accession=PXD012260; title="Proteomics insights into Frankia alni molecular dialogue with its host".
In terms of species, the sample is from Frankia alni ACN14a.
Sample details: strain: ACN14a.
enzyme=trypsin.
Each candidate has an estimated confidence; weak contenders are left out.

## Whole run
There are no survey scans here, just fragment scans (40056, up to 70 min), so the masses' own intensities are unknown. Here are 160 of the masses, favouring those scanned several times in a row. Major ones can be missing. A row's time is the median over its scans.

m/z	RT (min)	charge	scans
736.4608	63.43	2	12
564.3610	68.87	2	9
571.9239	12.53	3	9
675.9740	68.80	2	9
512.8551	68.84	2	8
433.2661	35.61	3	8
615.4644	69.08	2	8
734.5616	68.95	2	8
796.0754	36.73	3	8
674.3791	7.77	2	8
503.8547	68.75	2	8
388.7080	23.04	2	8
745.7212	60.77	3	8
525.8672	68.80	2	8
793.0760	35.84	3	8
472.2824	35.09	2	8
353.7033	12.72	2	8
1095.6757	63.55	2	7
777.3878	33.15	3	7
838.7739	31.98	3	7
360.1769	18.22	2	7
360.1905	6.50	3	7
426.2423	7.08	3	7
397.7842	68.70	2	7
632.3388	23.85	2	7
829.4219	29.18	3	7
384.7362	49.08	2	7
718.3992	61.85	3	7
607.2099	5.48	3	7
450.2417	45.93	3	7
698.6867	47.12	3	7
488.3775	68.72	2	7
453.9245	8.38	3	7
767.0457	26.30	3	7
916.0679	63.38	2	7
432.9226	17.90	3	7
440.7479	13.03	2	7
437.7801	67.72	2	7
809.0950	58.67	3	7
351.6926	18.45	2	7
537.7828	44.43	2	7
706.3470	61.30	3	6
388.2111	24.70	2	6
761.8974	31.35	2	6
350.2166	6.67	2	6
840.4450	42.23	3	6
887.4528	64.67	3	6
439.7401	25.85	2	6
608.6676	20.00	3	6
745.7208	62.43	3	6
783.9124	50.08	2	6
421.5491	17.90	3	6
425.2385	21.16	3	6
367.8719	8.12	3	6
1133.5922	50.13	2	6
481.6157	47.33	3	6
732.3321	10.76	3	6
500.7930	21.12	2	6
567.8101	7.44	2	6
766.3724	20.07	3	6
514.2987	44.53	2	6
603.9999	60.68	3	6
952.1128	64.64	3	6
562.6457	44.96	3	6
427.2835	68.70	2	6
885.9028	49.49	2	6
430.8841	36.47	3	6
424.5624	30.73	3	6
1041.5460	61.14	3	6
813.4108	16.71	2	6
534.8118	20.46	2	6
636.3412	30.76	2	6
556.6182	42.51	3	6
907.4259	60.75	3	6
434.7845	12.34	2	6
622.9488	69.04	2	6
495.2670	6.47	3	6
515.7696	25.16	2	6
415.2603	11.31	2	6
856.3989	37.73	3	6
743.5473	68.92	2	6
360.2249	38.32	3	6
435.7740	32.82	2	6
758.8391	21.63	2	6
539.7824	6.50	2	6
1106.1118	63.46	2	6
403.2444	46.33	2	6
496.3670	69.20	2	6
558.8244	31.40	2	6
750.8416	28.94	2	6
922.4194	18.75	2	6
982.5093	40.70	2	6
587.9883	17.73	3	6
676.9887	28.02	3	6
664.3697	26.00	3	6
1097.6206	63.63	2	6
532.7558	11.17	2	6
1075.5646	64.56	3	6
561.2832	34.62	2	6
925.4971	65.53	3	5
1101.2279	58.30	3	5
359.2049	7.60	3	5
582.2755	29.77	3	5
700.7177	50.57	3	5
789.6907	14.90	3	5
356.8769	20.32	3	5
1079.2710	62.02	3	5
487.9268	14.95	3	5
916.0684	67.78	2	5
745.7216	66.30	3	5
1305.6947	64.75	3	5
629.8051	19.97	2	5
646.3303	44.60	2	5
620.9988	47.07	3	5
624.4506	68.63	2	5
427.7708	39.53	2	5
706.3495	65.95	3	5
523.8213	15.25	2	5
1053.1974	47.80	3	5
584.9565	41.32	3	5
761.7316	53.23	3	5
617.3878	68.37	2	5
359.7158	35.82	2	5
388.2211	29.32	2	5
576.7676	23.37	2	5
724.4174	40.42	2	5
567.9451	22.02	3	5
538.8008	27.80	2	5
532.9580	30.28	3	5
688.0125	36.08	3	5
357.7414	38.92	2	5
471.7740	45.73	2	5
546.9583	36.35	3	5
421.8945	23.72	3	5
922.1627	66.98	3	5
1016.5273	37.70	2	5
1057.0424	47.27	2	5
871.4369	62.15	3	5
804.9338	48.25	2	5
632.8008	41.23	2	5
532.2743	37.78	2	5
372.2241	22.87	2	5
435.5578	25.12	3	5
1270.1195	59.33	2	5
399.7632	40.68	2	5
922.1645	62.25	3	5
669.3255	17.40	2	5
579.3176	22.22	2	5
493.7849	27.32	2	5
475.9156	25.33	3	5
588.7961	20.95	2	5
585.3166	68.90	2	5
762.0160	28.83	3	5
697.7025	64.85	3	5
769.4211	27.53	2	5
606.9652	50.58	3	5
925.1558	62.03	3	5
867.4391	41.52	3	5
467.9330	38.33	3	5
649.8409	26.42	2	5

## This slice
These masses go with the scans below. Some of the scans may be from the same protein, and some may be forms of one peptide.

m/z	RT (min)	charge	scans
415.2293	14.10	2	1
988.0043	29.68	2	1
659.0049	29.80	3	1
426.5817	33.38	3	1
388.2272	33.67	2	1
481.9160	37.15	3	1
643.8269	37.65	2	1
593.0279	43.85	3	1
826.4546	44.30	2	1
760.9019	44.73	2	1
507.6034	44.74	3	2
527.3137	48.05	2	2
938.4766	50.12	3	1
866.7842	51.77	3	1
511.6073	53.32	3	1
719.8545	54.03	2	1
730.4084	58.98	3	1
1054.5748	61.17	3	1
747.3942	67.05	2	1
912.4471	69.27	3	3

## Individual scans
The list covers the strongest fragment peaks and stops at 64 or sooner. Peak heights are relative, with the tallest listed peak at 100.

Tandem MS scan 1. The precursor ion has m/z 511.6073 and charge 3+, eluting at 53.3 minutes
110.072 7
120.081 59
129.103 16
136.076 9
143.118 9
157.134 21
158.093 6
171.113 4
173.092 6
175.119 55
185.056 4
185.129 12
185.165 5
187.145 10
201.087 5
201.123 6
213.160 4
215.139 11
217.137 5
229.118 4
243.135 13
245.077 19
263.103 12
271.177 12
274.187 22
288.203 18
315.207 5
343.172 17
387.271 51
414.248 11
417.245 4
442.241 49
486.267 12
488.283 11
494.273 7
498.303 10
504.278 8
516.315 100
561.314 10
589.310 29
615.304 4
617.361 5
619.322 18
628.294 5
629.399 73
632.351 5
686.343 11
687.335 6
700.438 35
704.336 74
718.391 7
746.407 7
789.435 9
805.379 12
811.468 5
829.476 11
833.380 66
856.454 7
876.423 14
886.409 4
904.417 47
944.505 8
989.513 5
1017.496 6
Sequences that fit:
- RGEVFDEALEVLR - near certain, 99%
Peaks accounted for:
120.081  F immonium
157.134  int(AL-CO)
158.093  y1-NH3
173.092  int(EA-CO)
175.119  y1
185.129  int(AL)
185.165  int(VL-CO)
201.087  int(EA)
201.123  int(EV-CO)
213.160  int(VL)
215.139  int(LE-CO)
229.118  int(EV)
243.135  int(LE)
245.077  int(DE)
263.103  int(FD)
271.177  y2-NH3
288.203  y2
315.207  y5++
343.172  b3
387.271  y3
414.248  a4
442.241  b4
498.303  y4-H2O
516.315  y4
561.314  a5
589.310  b5
629.399  y5
700.438  y6
704.336  b6
805.379  a7
811.468  y7-H2O
829.476  y7
833.380  b7
876.423  a8
886.409  b8-H2O
904.417  b8
944.505  y8
1017.496  b9

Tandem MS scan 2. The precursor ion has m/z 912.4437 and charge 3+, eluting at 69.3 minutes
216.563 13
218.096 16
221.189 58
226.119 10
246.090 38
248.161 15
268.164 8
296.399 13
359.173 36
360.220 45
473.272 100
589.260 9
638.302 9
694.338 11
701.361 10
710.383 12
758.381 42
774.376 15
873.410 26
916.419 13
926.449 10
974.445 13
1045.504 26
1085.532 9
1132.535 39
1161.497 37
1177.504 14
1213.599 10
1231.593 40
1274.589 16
Sequences that fit: none found

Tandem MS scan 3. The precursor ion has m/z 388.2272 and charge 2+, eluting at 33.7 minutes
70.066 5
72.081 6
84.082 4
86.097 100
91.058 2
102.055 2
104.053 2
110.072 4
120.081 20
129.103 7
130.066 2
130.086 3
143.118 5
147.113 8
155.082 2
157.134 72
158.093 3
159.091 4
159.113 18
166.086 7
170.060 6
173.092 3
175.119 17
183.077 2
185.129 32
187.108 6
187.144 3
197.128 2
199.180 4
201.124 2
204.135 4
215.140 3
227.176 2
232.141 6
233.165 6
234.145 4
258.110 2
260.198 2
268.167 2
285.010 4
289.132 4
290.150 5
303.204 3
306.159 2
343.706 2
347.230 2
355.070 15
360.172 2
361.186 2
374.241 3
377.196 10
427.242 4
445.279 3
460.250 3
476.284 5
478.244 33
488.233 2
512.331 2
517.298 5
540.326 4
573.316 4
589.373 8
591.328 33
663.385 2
Sequences that fit:
- ALLTAMR - near certain, 99%
Peaks accounted for:
86.097  L/I immonium
104.053  M immonium
155.082  int(TA-H2O)
157.134  a2
158.093  y1-NH3
173.092  int(TA)
175.119  y1
185.129  b2
187.144  int(LT-CO)
197.128  int(LT-H2O)
199.180  int(LL-CO)
215.140  int(LT)
227.176  int(LL)
289.132  y2-NH3
306.159  y2
343.706  y6-H2O++
360.172  y3-NH3
377.196  y3
478.244  y4
573.316  y5-H2O
591.328  y5
Likely also present: IAFAAVGK (2+), giving y1 147.113, y2 204.135, y3 303.204, y4 374.241, y5 445.279, y7 663.385

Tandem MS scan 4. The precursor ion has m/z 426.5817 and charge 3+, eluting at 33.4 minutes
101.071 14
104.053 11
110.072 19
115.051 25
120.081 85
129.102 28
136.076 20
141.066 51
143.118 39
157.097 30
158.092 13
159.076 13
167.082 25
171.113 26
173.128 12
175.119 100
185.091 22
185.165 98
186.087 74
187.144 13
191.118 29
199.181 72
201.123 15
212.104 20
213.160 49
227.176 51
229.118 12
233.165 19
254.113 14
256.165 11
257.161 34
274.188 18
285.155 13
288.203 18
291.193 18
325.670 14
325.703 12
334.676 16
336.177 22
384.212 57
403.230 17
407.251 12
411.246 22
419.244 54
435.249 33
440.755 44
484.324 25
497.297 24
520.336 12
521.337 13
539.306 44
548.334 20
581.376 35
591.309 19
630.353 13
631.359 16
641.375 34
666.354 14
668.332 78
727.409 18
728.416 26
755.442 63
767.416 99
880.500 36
Sequences that fit:
- GGAVLLVEQHVR - near certain, 99%
Peaks accounted for:
101.071  Q immonium
110.072  H immonium
115.051  b2
158.092  a3
175.119  y1
186.087  b3
257.161  y2-NH3
274.188  y2
285.155  b4
325.670  y5-H2O++
334.676  y5++
384.212  y6++
411.246  y3
440.755  y7++
497.297  y8++
539.306  y4
767.416  y6
880.500  y7

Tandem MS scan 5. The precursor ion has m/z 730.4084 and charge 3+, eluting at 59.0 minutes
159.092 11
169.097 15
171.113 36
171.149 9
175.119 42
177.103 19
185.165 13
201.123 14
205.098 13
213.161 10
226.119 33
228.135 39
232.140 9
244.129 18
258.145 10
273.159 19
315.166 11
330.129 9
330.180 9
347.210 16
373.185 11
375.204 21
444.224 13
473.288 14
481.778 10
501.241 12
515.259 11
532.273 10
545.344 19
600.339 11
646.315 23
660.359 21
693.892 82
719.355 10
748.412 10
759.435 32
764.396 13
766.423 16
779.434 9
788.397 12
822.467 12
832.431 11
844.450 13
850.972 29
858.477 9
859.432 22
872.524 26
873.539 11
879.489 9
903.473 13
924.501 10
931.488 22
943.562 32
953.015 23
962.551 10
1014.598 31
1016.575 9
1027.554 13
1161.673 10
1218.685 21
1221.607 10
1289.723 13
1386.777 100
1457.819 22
Sequences that fit:
- IGIGFGSVAPAGFAALVDRLEK with an M+1 precursor - near certain, 99%
Peaks accounted for:
169.097  int(AP)
171.113  b2
177.103  int(GF-CO)
185.165  int(LV-CO)
205.098  int(GF)
213.161  int(LV)
226.119  int(PAG)
228.135  int(GIG)
244.129  int(GSV)
258.145  y2-H2O
315.166  int(GSVA)
373.185  int(PAGF)
375.204  int(GIGF)
444.224  int(PAGFA)
515.259  int(PAGFAA)
545.344  y4
660.359  y5
693.892  y13++
759.435  y6
822.467  y16++
850.972  y17++
872.524  y7
924.501  y18++
943.562  y8
953.015  y19++
1014.598  y9
1027.554  b12
1161.673  y10
1218.685  y11
1289.723  y12
1386.777  y13
1457.819  y14

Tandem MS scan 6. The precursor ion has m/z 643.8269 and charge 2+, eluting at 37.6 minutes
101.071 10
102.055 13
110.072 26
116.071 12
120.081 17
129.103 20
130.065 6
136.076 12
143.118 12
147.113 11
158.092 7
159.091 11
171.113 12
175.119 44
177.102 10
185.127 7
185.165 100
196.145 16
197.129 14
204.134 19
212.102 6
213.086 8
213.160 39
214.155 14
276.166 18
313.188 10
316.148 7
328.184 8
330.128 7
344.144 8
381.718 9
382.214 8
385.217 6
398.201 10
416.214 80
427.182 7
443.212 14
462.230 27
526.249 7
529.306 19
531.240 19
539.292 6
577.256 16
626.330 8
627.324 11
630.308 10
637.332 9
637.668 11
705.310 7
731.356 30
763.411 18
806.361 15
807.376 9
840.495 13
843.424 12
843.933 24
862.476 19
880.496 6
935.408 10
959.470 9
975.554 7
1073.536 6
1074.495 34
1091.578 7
Sequences that fit:
- IVDDITVDPDGK - near certain, 99%
Peaks accounted for:
129.103  y1-H2O
147.113  y1
185.165  a2
204.134  y2
213.160  b2
316.148  int(TVD)
328.184  b3
330.128  int(VDD)
344.144  int(DDI)
398.201  y4-H2O
416.214  y4
427.182  int(VDPD)
443.212  b4
531.240  y5
630.308  y6
731.356  y7
959.470  y9
1074.495  y10

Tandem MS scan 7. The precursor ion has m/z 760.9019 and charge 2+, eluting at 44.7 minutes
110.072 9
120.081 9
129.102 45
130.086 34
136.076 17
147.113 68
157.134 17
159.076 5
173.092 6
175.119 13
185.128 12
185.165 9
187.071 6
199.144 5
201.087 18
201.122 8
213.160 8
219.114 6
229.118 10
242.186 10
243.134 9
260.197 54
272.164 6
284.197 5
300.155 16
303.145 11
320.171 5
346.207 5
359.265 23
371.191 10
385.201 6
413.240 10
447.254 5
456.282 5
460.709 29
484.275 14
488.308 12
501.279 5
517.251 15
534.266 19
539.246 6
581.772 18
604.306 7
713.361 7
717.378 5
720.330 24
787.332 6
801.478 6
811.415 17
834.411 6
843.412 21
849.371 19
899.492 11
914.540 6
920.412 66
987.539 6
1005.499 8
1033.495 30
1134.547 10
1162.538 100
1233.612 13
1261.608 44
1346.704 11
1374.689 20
Sequences that fit:
- YRVDADEAIEVLK - near certain, 99%
Peaks accounted for:
129.102  y1-H2O
130.086  y1-NH3
136.076  Y immonium
147.113  y1
157.134  int(AI-CO)
159.076  int(DA-CO)
173.092  int(EA-CO)
185.128  int(AI)
185.165  int(VL-CO)
187.071  int(DA)
201.087  int(EA)
201.122  int(EV-CO)
213.160  int(VL)
229.118  int(EV)
242.186  y2-H2O
243.134  int(IE)
260.197  y2
303.145  b2-NH3
320.171  b2
359.265  y3
413.240  int(AIEV)
460.709  b8++
488.308  y4
517.251  b9++
534.266  b4
581.772  b10++
720.330  b6
801.478  y7
849.371  b7
920.412  b8
987.539  y9
1005.499  a9
1033.495  b9
1134.547  a10
1162.538  b10
1233.612  a11
1261.608  b11
1346.704  a12
1374.689  b12

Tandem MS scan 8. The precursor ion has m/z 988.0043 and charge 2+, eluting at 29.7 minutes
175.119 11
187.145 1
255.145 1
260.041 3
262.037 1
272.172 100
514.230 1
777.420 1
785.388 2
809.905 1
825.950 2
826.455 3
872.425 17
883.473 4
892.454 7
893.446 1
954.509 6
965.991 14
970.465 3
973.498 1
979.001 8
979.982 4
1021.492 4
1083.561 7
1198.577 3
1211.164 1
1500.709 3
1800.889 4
Sequences that fit:
- TISGVYRDEAGPAGNVAAAR - very likely, 90%
Peaks accounted for:
175.119  y1
187.145  a2
777.420  b7
785.388  b16-H2O++
826.455  y9
872.425  y18-NH3++
883.473  y10
892.454  b8
954.509  y11
979.001  p-H2O++
1021.492  b9
1083.561  y12
1198.577  y13
1500.709  y15-NH3
1800.889  b19

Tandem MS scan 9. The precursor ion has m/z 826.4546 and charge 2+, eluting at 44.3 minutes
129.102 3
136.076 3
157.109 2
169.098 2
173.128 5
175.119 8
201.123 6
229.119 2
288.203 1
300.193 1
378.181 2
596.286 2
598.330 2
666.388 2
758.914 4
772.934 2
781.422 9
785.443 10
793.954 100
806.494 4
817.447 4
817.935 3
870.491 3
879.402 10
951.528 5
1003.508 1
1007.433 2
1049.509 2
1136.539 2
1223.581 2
Sequences that fit: not identified

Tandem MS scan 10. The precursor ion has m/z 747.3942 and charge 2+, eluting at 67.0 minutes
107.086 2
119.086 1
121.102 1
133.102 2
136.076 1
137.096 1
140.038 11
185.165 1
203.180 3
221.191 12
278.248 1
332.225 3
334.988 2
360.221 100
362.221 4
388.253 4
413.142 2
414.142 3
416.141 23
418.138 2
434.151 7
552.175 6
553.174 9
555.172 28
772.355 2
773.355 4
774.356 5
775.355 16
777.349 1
Sequences that fit: no reliable match

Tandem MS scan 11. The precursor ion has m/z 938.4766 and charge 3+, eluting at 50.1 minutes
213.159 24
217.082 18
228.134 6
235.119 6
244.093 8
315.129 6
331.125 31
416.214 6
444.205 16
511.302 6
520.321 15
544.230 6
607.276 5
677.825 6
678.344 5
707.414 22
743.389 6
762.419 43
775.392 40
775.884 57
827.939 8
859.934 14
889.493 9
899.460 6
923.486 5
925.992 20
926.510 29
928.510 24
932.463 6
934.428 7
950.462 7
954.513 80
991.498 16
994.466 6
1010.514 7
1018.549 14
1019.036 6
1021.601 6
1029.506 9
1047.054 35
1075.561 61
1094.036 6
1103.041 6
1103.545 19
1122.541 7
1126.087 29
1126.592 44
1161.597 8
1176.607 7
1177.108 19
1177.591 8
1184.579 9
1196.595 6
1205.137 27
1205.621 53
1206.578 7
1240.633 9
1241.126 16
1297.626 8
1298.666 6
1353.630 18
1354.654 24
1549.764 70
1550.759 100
Sequences that fit: unknown

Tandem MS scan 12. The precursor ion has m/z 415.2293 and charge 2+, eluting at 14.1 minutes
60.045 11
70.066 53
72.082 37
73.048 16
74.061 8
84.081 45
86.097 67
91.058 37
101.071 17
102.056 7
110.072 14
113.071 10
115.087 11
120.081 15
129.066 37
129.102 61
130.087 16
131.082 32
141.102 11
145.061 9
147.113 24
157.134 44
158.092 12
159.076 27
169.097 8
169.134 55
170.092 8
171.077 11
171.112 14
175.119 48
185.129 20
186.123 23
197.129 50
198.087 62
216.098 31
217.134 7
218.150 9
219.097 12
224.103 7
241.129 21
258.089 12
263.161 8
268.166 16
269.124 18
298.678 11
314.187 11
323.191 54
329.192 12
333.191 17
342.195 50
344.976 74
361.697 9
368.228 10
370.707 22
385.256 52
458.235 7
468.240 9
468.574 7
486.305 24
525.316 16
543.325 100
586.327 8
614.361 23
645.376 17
Sequences that fit:
- AGSAGTPLR - near certain, 99%
Peaks accounted for:
60.045  S immonium
70.066  P immonium
74.061  T immonium
86.097  L/I immonium
101.071  a2
129.066  b2
131.082  int(SA-CO)
145.061  int(GS)
158.092  y1-NH3
159.076  int(SA)
175.119  y1
198.087  b3-H2O
216.098  b3
263.161  y5-H2O++
269.124  b4-H2O
298.678  y6-H2O++
342.195  y7-H2O++
368.228  y3-NH3
370.707  y8-H2O++
385.256  y3
486.305  y4
525.316  y5-H2O
543.325  y5
614.361  y6

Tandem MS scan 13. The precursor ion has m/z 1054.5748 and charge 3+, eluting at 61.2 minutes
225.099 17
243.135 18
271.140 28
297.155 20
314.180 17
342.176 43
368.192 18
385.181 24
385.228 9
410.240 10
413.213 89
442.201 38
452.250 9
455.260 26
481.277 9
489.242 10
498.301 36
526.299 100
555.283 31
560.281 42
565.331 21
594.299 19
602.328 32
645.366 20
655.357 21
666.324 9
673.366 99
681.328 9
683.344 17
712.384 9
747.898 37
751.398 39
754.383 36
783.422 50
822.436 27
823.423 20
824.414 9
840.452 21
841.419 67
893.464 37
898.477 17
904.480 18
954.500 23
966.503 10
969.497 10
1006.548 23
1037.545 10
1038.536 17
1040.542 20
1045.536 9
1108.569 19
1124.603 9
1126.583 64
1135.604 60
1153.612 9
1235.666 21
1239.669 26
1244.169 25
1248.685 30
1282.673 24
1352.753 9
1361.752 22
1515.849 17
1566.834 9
Sequences that fit:
- AAGAAAIFPPGTVIADAALELLATLSAQLGHSAA with an M+2 precursor - very likely, 90%
Peaks accounted for:
225.099  int(HS)
243.135  int(LE)
271.140  b4
314.180  a5
342.176  b5
385.181  y4
413.213  b6
442.201  y5
452.250  int(PPGTV)
498.301  a7
526.299  b7
555.283  y6
565.331  int(PPGTVI)
645.366  a8
655.357  b8-H2O
666.324  y7-NH3
673.366  b8
683.344  y7
754.383  y8
841.419  y9
954.500  y10
1006.548  y32+++
1037.545  y11-H2O
1108.569  y12-H2O
1124.603  b13
1126.583  y12
1235.666  y26-NH3++
1239.669  y13
1244.169  y26++
1352.753  y14

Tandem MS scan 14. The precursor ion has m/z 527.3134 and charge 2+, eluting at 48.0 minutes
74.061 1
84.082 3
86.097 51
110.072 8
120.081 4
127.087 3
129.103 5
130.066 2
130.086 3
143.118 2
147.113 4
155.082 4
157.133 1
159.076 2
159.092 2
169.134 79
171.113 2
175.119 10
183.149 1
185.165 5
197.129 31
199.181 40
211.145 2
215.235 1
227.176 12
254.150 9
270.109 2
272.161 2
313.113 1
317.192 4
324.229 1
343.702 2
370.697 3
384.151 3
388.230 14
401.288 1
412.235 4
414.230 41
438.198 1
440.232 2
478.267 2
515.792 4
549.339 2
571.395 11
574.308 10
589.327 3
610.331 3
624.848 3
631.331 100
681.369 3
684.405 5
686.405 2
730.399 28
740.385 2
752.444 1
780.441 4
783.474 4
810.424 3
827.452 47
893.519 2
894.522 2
Sequences that fit:
- LLPVGWAAAR - near certain, 99%
Peaks accounted for:
86.097  L/I immonium
159.092  W immonium
169.134  int(PV-CO)
175.119  y1
183.149  int(LP-CO)
197.129  int(PV)
199.181  a2
211.145  int(LP)
227.176  b2
254.150  int(PVG)
317.192  y3
324.229  b3
388.230  y4
414.230  y8++
440.232  int(PVGW)
574.308  y5
631.331  y6
730.399  y7
810.424  y8-NH3
827.452  y8

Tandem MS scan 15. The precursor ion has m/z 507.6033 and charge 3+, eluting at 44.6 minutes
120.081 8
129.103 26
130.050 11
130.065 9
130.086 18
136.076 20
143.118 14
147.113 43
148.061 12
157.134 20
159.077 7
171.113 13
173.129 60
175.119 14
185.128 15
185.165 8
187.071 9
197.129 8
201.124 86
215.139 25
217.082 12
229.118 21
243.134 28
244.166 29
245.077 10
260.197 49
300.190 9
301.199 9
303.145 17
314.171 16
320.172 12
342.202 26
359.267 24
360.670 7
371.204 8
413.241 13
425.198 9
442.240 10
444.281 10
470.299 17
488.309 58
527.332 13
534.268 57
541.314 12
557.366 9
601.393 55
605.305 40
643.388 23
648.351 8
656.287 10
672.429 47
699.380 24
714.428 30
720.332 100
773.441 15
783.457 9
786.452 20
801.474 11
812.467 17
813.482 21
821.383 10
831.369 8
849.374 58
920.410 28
The same neutral mass as scan 7, at another charge and at about the same time. Shared peaks include scan 7's b6, b7, b8, y1, y2, y3, y4 and y7.
Sequences that fit:
- YRVDADEAIEVLK - near certain, 99%
Peaks accounted for:
129.103  y1-H2O
130.086  y1-NH3
136.076  Y immonium
147.113  y1
157.134  int(AI-CO)
159.077  int(DA-CO)
185.128  int(AI)
187.071  int(DA)
201.124  int(EV-CO)
215.139  int(IE-CO)
217.082  int(DE-CO)
229.118  int(EV)
243.134  int(IE)
245.077  int(DE)
260.197  y2
301.199  y5++
303.145  b2-NH3
314.171  int(EAI)
320.172  b2
342.202  int(IEV)
359.267  y3
360.670  b6++
371.204  int(RVD)
413.241  int(AIEV)
442.240  int(RVDA)
470.299  y4-H2O
488.309  y4
534.268  b4
601.393  y5
605.305  b5
672.429  y6
720.332  b6
783.457  y7-H2O
801.474  y7
821.383  a7
831.369  b7-H2O
849.374  b7
920.410  b8

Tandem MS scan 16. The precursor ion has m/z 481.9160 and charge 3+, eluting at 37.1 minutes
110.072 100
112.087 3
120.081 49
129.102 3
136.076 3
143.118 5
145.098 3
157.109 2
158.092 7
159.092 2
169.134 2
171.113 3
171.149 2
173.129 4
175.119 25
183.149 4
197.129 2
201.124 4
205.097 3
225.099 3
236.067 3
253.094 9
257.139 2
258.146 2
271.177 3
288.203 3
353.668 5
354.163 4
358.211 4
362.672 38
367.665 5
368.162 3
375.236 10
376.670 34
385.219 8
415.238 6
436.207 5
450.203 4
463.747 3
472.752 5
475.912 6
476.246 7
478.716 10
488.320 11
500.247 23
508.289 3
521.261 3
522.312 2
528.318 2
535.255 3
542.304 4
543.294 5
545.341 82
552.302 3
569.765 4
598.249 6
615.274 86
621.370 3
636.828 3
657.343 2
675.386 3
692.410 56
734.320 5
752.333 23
Sequences that fit:
- RIDDDHFGLSLR - near certain, 99%
Peaks accounted for:
110.072  H immonium
112.087  R-NH3 immonium
120.081  F immonium
143.118  int(GL-CO)
157.109  y1-H2O
158.092  y1-NH3
171.113  int(GL)
173.129  int(LS-CO)
175.119  y1
201.124  int(LS)
205.097  int(FG)
225.099  int(DH-CO)
253.094  int(DH)
258.146  int(GLS)
271.177  y2-NH3
288.203  y2
358.211  y3-NH3
367.665  b6-H2O++
375.236  y3
376.670  b6++
385.219  b3
415.238  y7++
450.203  b7++
463.747  y8-H2O++
472.752  y8++
475.912  p-H2O+++
476.246  p-NH3+++
478.716  b8++
488.320  y4
500.247  b4
521.261  y9-H2O++
528.318  y5-NH3
535.255  b9++
545.341  y5
569.765  b10-H2O++
598.249  b5-NH3
615.274  b5
675.386  y6-NH3
692.410  y6
734.320  b6-H2O
752.333  b6

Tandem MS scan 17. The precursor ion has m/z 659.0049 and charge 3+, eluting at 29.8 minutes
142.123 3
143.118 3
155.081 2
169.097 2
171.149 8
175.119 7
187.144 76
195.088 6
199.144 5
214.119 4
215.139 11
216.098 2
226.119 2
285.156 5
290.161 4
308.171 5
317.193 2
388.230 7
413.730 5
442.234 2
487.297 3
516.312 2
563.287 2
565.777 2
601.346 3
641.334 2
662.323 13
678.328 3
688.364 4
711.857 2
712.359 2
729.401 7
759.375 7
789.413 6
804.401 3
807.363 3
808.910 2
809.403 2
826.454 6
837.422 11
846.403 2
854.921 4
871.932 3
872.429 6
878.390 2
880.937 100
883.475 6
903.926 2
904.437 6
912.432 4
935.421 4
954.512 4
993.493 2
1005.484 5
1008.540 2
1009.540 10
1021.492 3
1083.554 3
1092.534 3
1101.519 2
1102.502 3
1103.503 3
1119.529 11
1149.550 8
The same neutral mass as scan 8, in a different charge state and at about the same time. The peaks in common include that scan's b9, y1, y9, y10, y11 and y12.
Sequences that fit:
- TISGVYRDEAGPAGNVAAAR - near certain, 99%
Peaks accounted for:
155.081  int(GP)
169.097  int(PA)
175.119  y1
187.144  a2
214.119  int(NV)
215.139  b2
226.119  int(AGP)
285.156  int(NVA)
317.193  y3
388.230  y4
413.730  y9++
487.297  y5
601.346  y6
641.334  y7-NH3
729.401  y8
759.375  y15++
808.910  y16++
826.454  y9
837.422  y17++
871.932  y18-H2O++
872.429  y18-NH3++
880.937  y18++
883.475  y10
954.512  y11
1021.492  b9
1083.554  y12
1092.534  b10
1149.550  b11

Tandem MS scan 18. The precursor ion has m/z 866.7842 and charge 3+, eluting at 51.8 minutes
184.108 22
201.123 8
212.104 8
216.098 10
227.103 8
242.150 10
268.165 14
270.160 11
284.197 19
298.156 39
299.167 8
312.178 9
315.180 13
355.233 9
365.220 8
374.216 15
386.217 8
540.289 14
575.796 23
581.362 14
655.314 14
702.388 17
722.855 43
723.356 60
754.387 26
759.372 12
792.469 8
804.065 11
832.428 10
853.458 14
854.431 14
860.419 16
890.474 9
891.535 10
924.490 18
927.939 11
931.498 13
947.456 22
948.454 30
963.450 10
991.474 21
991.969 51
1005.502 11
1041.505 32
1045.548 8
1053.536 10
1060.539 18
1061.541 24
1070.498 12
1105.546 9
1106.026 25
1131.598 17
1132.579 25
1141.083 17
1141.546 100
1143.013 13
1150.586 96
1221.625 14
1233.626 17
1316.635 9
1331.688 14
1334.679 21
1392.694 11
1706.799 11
Sequences that fit:
- NPPAVTVIVGGAEGNAPEAVVDEVHR with an M+1 precursor - near certain, 98%
Peaks accounted for:
184.108  a2
212.104  b2
268.165  int(PAV)
312.178  y2
365.220  int(PPAV)
540.289  y4
575.796  y10++
655.314  y5
754.387  y6
792.469  b8
853.458  y7
891.535  b9
924.490  y8
1053.536  y9
1132.579  y10-H2O
1150.586  y10
1221.625  y11
1233.626  y25-NH3++
1392.694  y13
1706.799  y17

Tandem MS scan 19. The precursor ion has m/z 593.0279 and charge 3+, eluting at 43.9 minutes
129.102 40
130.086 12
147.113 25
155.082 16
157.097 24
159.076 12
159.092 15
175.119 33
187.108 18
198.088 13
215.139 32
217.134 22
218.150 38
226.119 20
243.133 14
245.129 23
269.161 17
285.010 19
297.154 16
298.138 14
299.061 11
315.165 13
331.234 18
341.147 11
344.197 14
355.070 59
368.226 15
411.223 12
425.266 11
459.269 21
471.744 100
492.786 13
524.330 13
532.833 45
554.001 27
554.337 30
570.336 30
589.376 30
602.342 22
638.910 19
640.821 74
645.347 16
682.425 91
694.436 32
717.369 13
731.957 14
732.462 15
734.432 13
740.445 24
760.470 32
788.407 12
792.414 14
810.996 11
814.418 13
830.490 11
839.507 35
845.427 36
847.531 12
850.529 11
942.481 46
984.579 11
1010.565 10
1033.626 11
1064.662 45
Sequences that fit:
- VGTGVSVLPGRNPVLLAK - near certain, 99%
Peaks accounted for:
129.102  a2
130.086  y1-NH3
147.113  y1
157.097  b2
218.150  y2
297.154  b4-H2O
315.165  b4
331.234  y3
532.833  y10++
589.376  y11++
638.910  y12++
682.425  y13++
731.957  y14++
732.462  y14++ isotope
760.470  y15++
810.996  y16++
839.507  y17++
1064.662  y10

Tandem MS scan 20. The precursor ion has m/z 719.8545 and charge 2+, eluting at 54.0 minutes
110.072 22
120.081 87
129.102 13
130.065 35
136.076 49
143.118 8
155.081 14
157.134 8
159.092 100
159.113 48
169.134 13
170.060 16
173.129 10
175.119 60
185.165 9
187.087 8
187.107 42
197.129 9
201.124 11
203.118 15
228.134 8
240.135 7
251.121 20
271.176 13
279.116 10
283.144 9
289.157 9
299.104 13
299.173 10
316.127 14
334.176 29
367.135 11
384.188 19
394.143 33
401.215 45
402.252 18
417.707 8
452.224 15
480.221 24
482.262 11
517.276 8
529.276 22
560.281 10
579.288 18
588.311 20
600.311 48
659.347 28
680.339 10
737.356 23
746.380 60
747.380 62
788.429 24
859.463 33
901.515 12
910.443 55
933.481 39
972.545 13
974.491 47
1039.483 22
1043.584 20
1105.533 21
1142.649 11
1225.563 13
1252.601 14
Sequences that fit:
- SVFMDLSAADNLR - near certain, 99%
Peaks accounted for:
120.081  F immonium
159.113  a2
175.119  y1
187.107  b2
271.176  y2-NH3
334.176  b3
394.143  int(FMD)
517.276  y4
588.311  y5
659.347  y6
746.380  y7
859.463  y8
974.491  y9
1105.533  y10
1252.601  y11

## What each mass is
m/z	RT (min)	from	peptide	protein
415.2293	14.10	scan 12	AGSAGTPLR	add
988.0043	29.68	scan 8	TISGVYRDEAGPAGNVAAAR	mutB
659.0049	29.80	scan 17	TISGVYRDEAGPAGNVAAAR	mutB
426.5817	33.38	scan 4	GGAVLLVEQHVR	High-affinity branched-chain amino acid transport protein (ABC superfamily, atp_bind) (Q0RTU6)
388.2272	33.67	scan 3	ALLTAMR	add
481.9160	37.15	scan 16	RIDDDHFGLSLR	Luciferase-like domain-containing protein (Q0RSM8)
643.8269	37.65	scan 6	IVDDITVDPDGK	add
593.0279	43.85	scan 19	VGTGVSVLPGRNPVLLAK	Luciferase-like domain-containing protein (Q0RSM8)
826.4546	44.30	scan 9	unlabelled	-
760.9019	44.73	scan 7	YRVDADEAIEVLK	mutB
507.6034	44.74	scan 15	YRVDADEAIEVLK	mutB
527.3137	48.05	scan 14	LLPVGWAAAR	Luciferase-like domain-containing protein (Q0RSM8)
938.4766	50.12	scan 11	unlabelled	-
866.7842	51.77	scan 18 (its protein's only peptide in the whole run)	NPPAVTVIVGGAEGNAPEAVVDEVHR with an M+1 precursor	CdaR GGDEF-like domain-containing protein (Q0RE15) (rests on one peptide)
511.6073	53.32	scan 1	RGEVFDEALEVLR	Luciferase-like domain-containing protein (Q0RSM8)
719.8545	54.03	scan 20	SVFMDLSAADNLR	High-affinity branched-chain amino acid transport protein (ABC superfamily, atp_bind) (Q0RTU6)
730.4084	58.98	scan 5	IGIGFGSVAPAGFAALVDRLEK with an M+1 precursor	Luciferase-like domain-containing protein (Q0RSM8)
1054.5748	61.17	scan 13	AAGAAAIFPPGTVIADAALELLATLSAQLGHSAA with an M+2 precursor	mutB
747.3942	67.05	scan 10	unlabelled	-
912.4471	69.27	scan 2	unlabelled	-

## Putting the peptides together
- Scans 1, 5, 14, 16 and 19: 5 peptides of Luciferase-like domain-containing protein (FRAAL0761, Q0RSM8). These scans cover residues 5-26, 61-78, 140-152, 231-242 and 268-277 of its 322 residues.
- Scans 3, 6 and 12: 3 peptides of Adenosine deaminase (add, Q0RRG2). These scans cover residues 137-145, 148-154 and 236-247 of its 367 residues.
- Scans 4 and 20: 2 peptides of High-affinity branched-chain amino acid transport protein (ABC superfamily, atp_bind) (FRAAL0326, Q0RTU6). These scans cover residues 111-123 and 199-210 of its 256 residues.
- Scans 7, 8, 13, 15 and 17: 3 peptides of methylmalonyl-CoA mutase (mutB, Q0RFZ8). These scans cover residues 466-478, 565-584 and 698-731 of its 731 residues.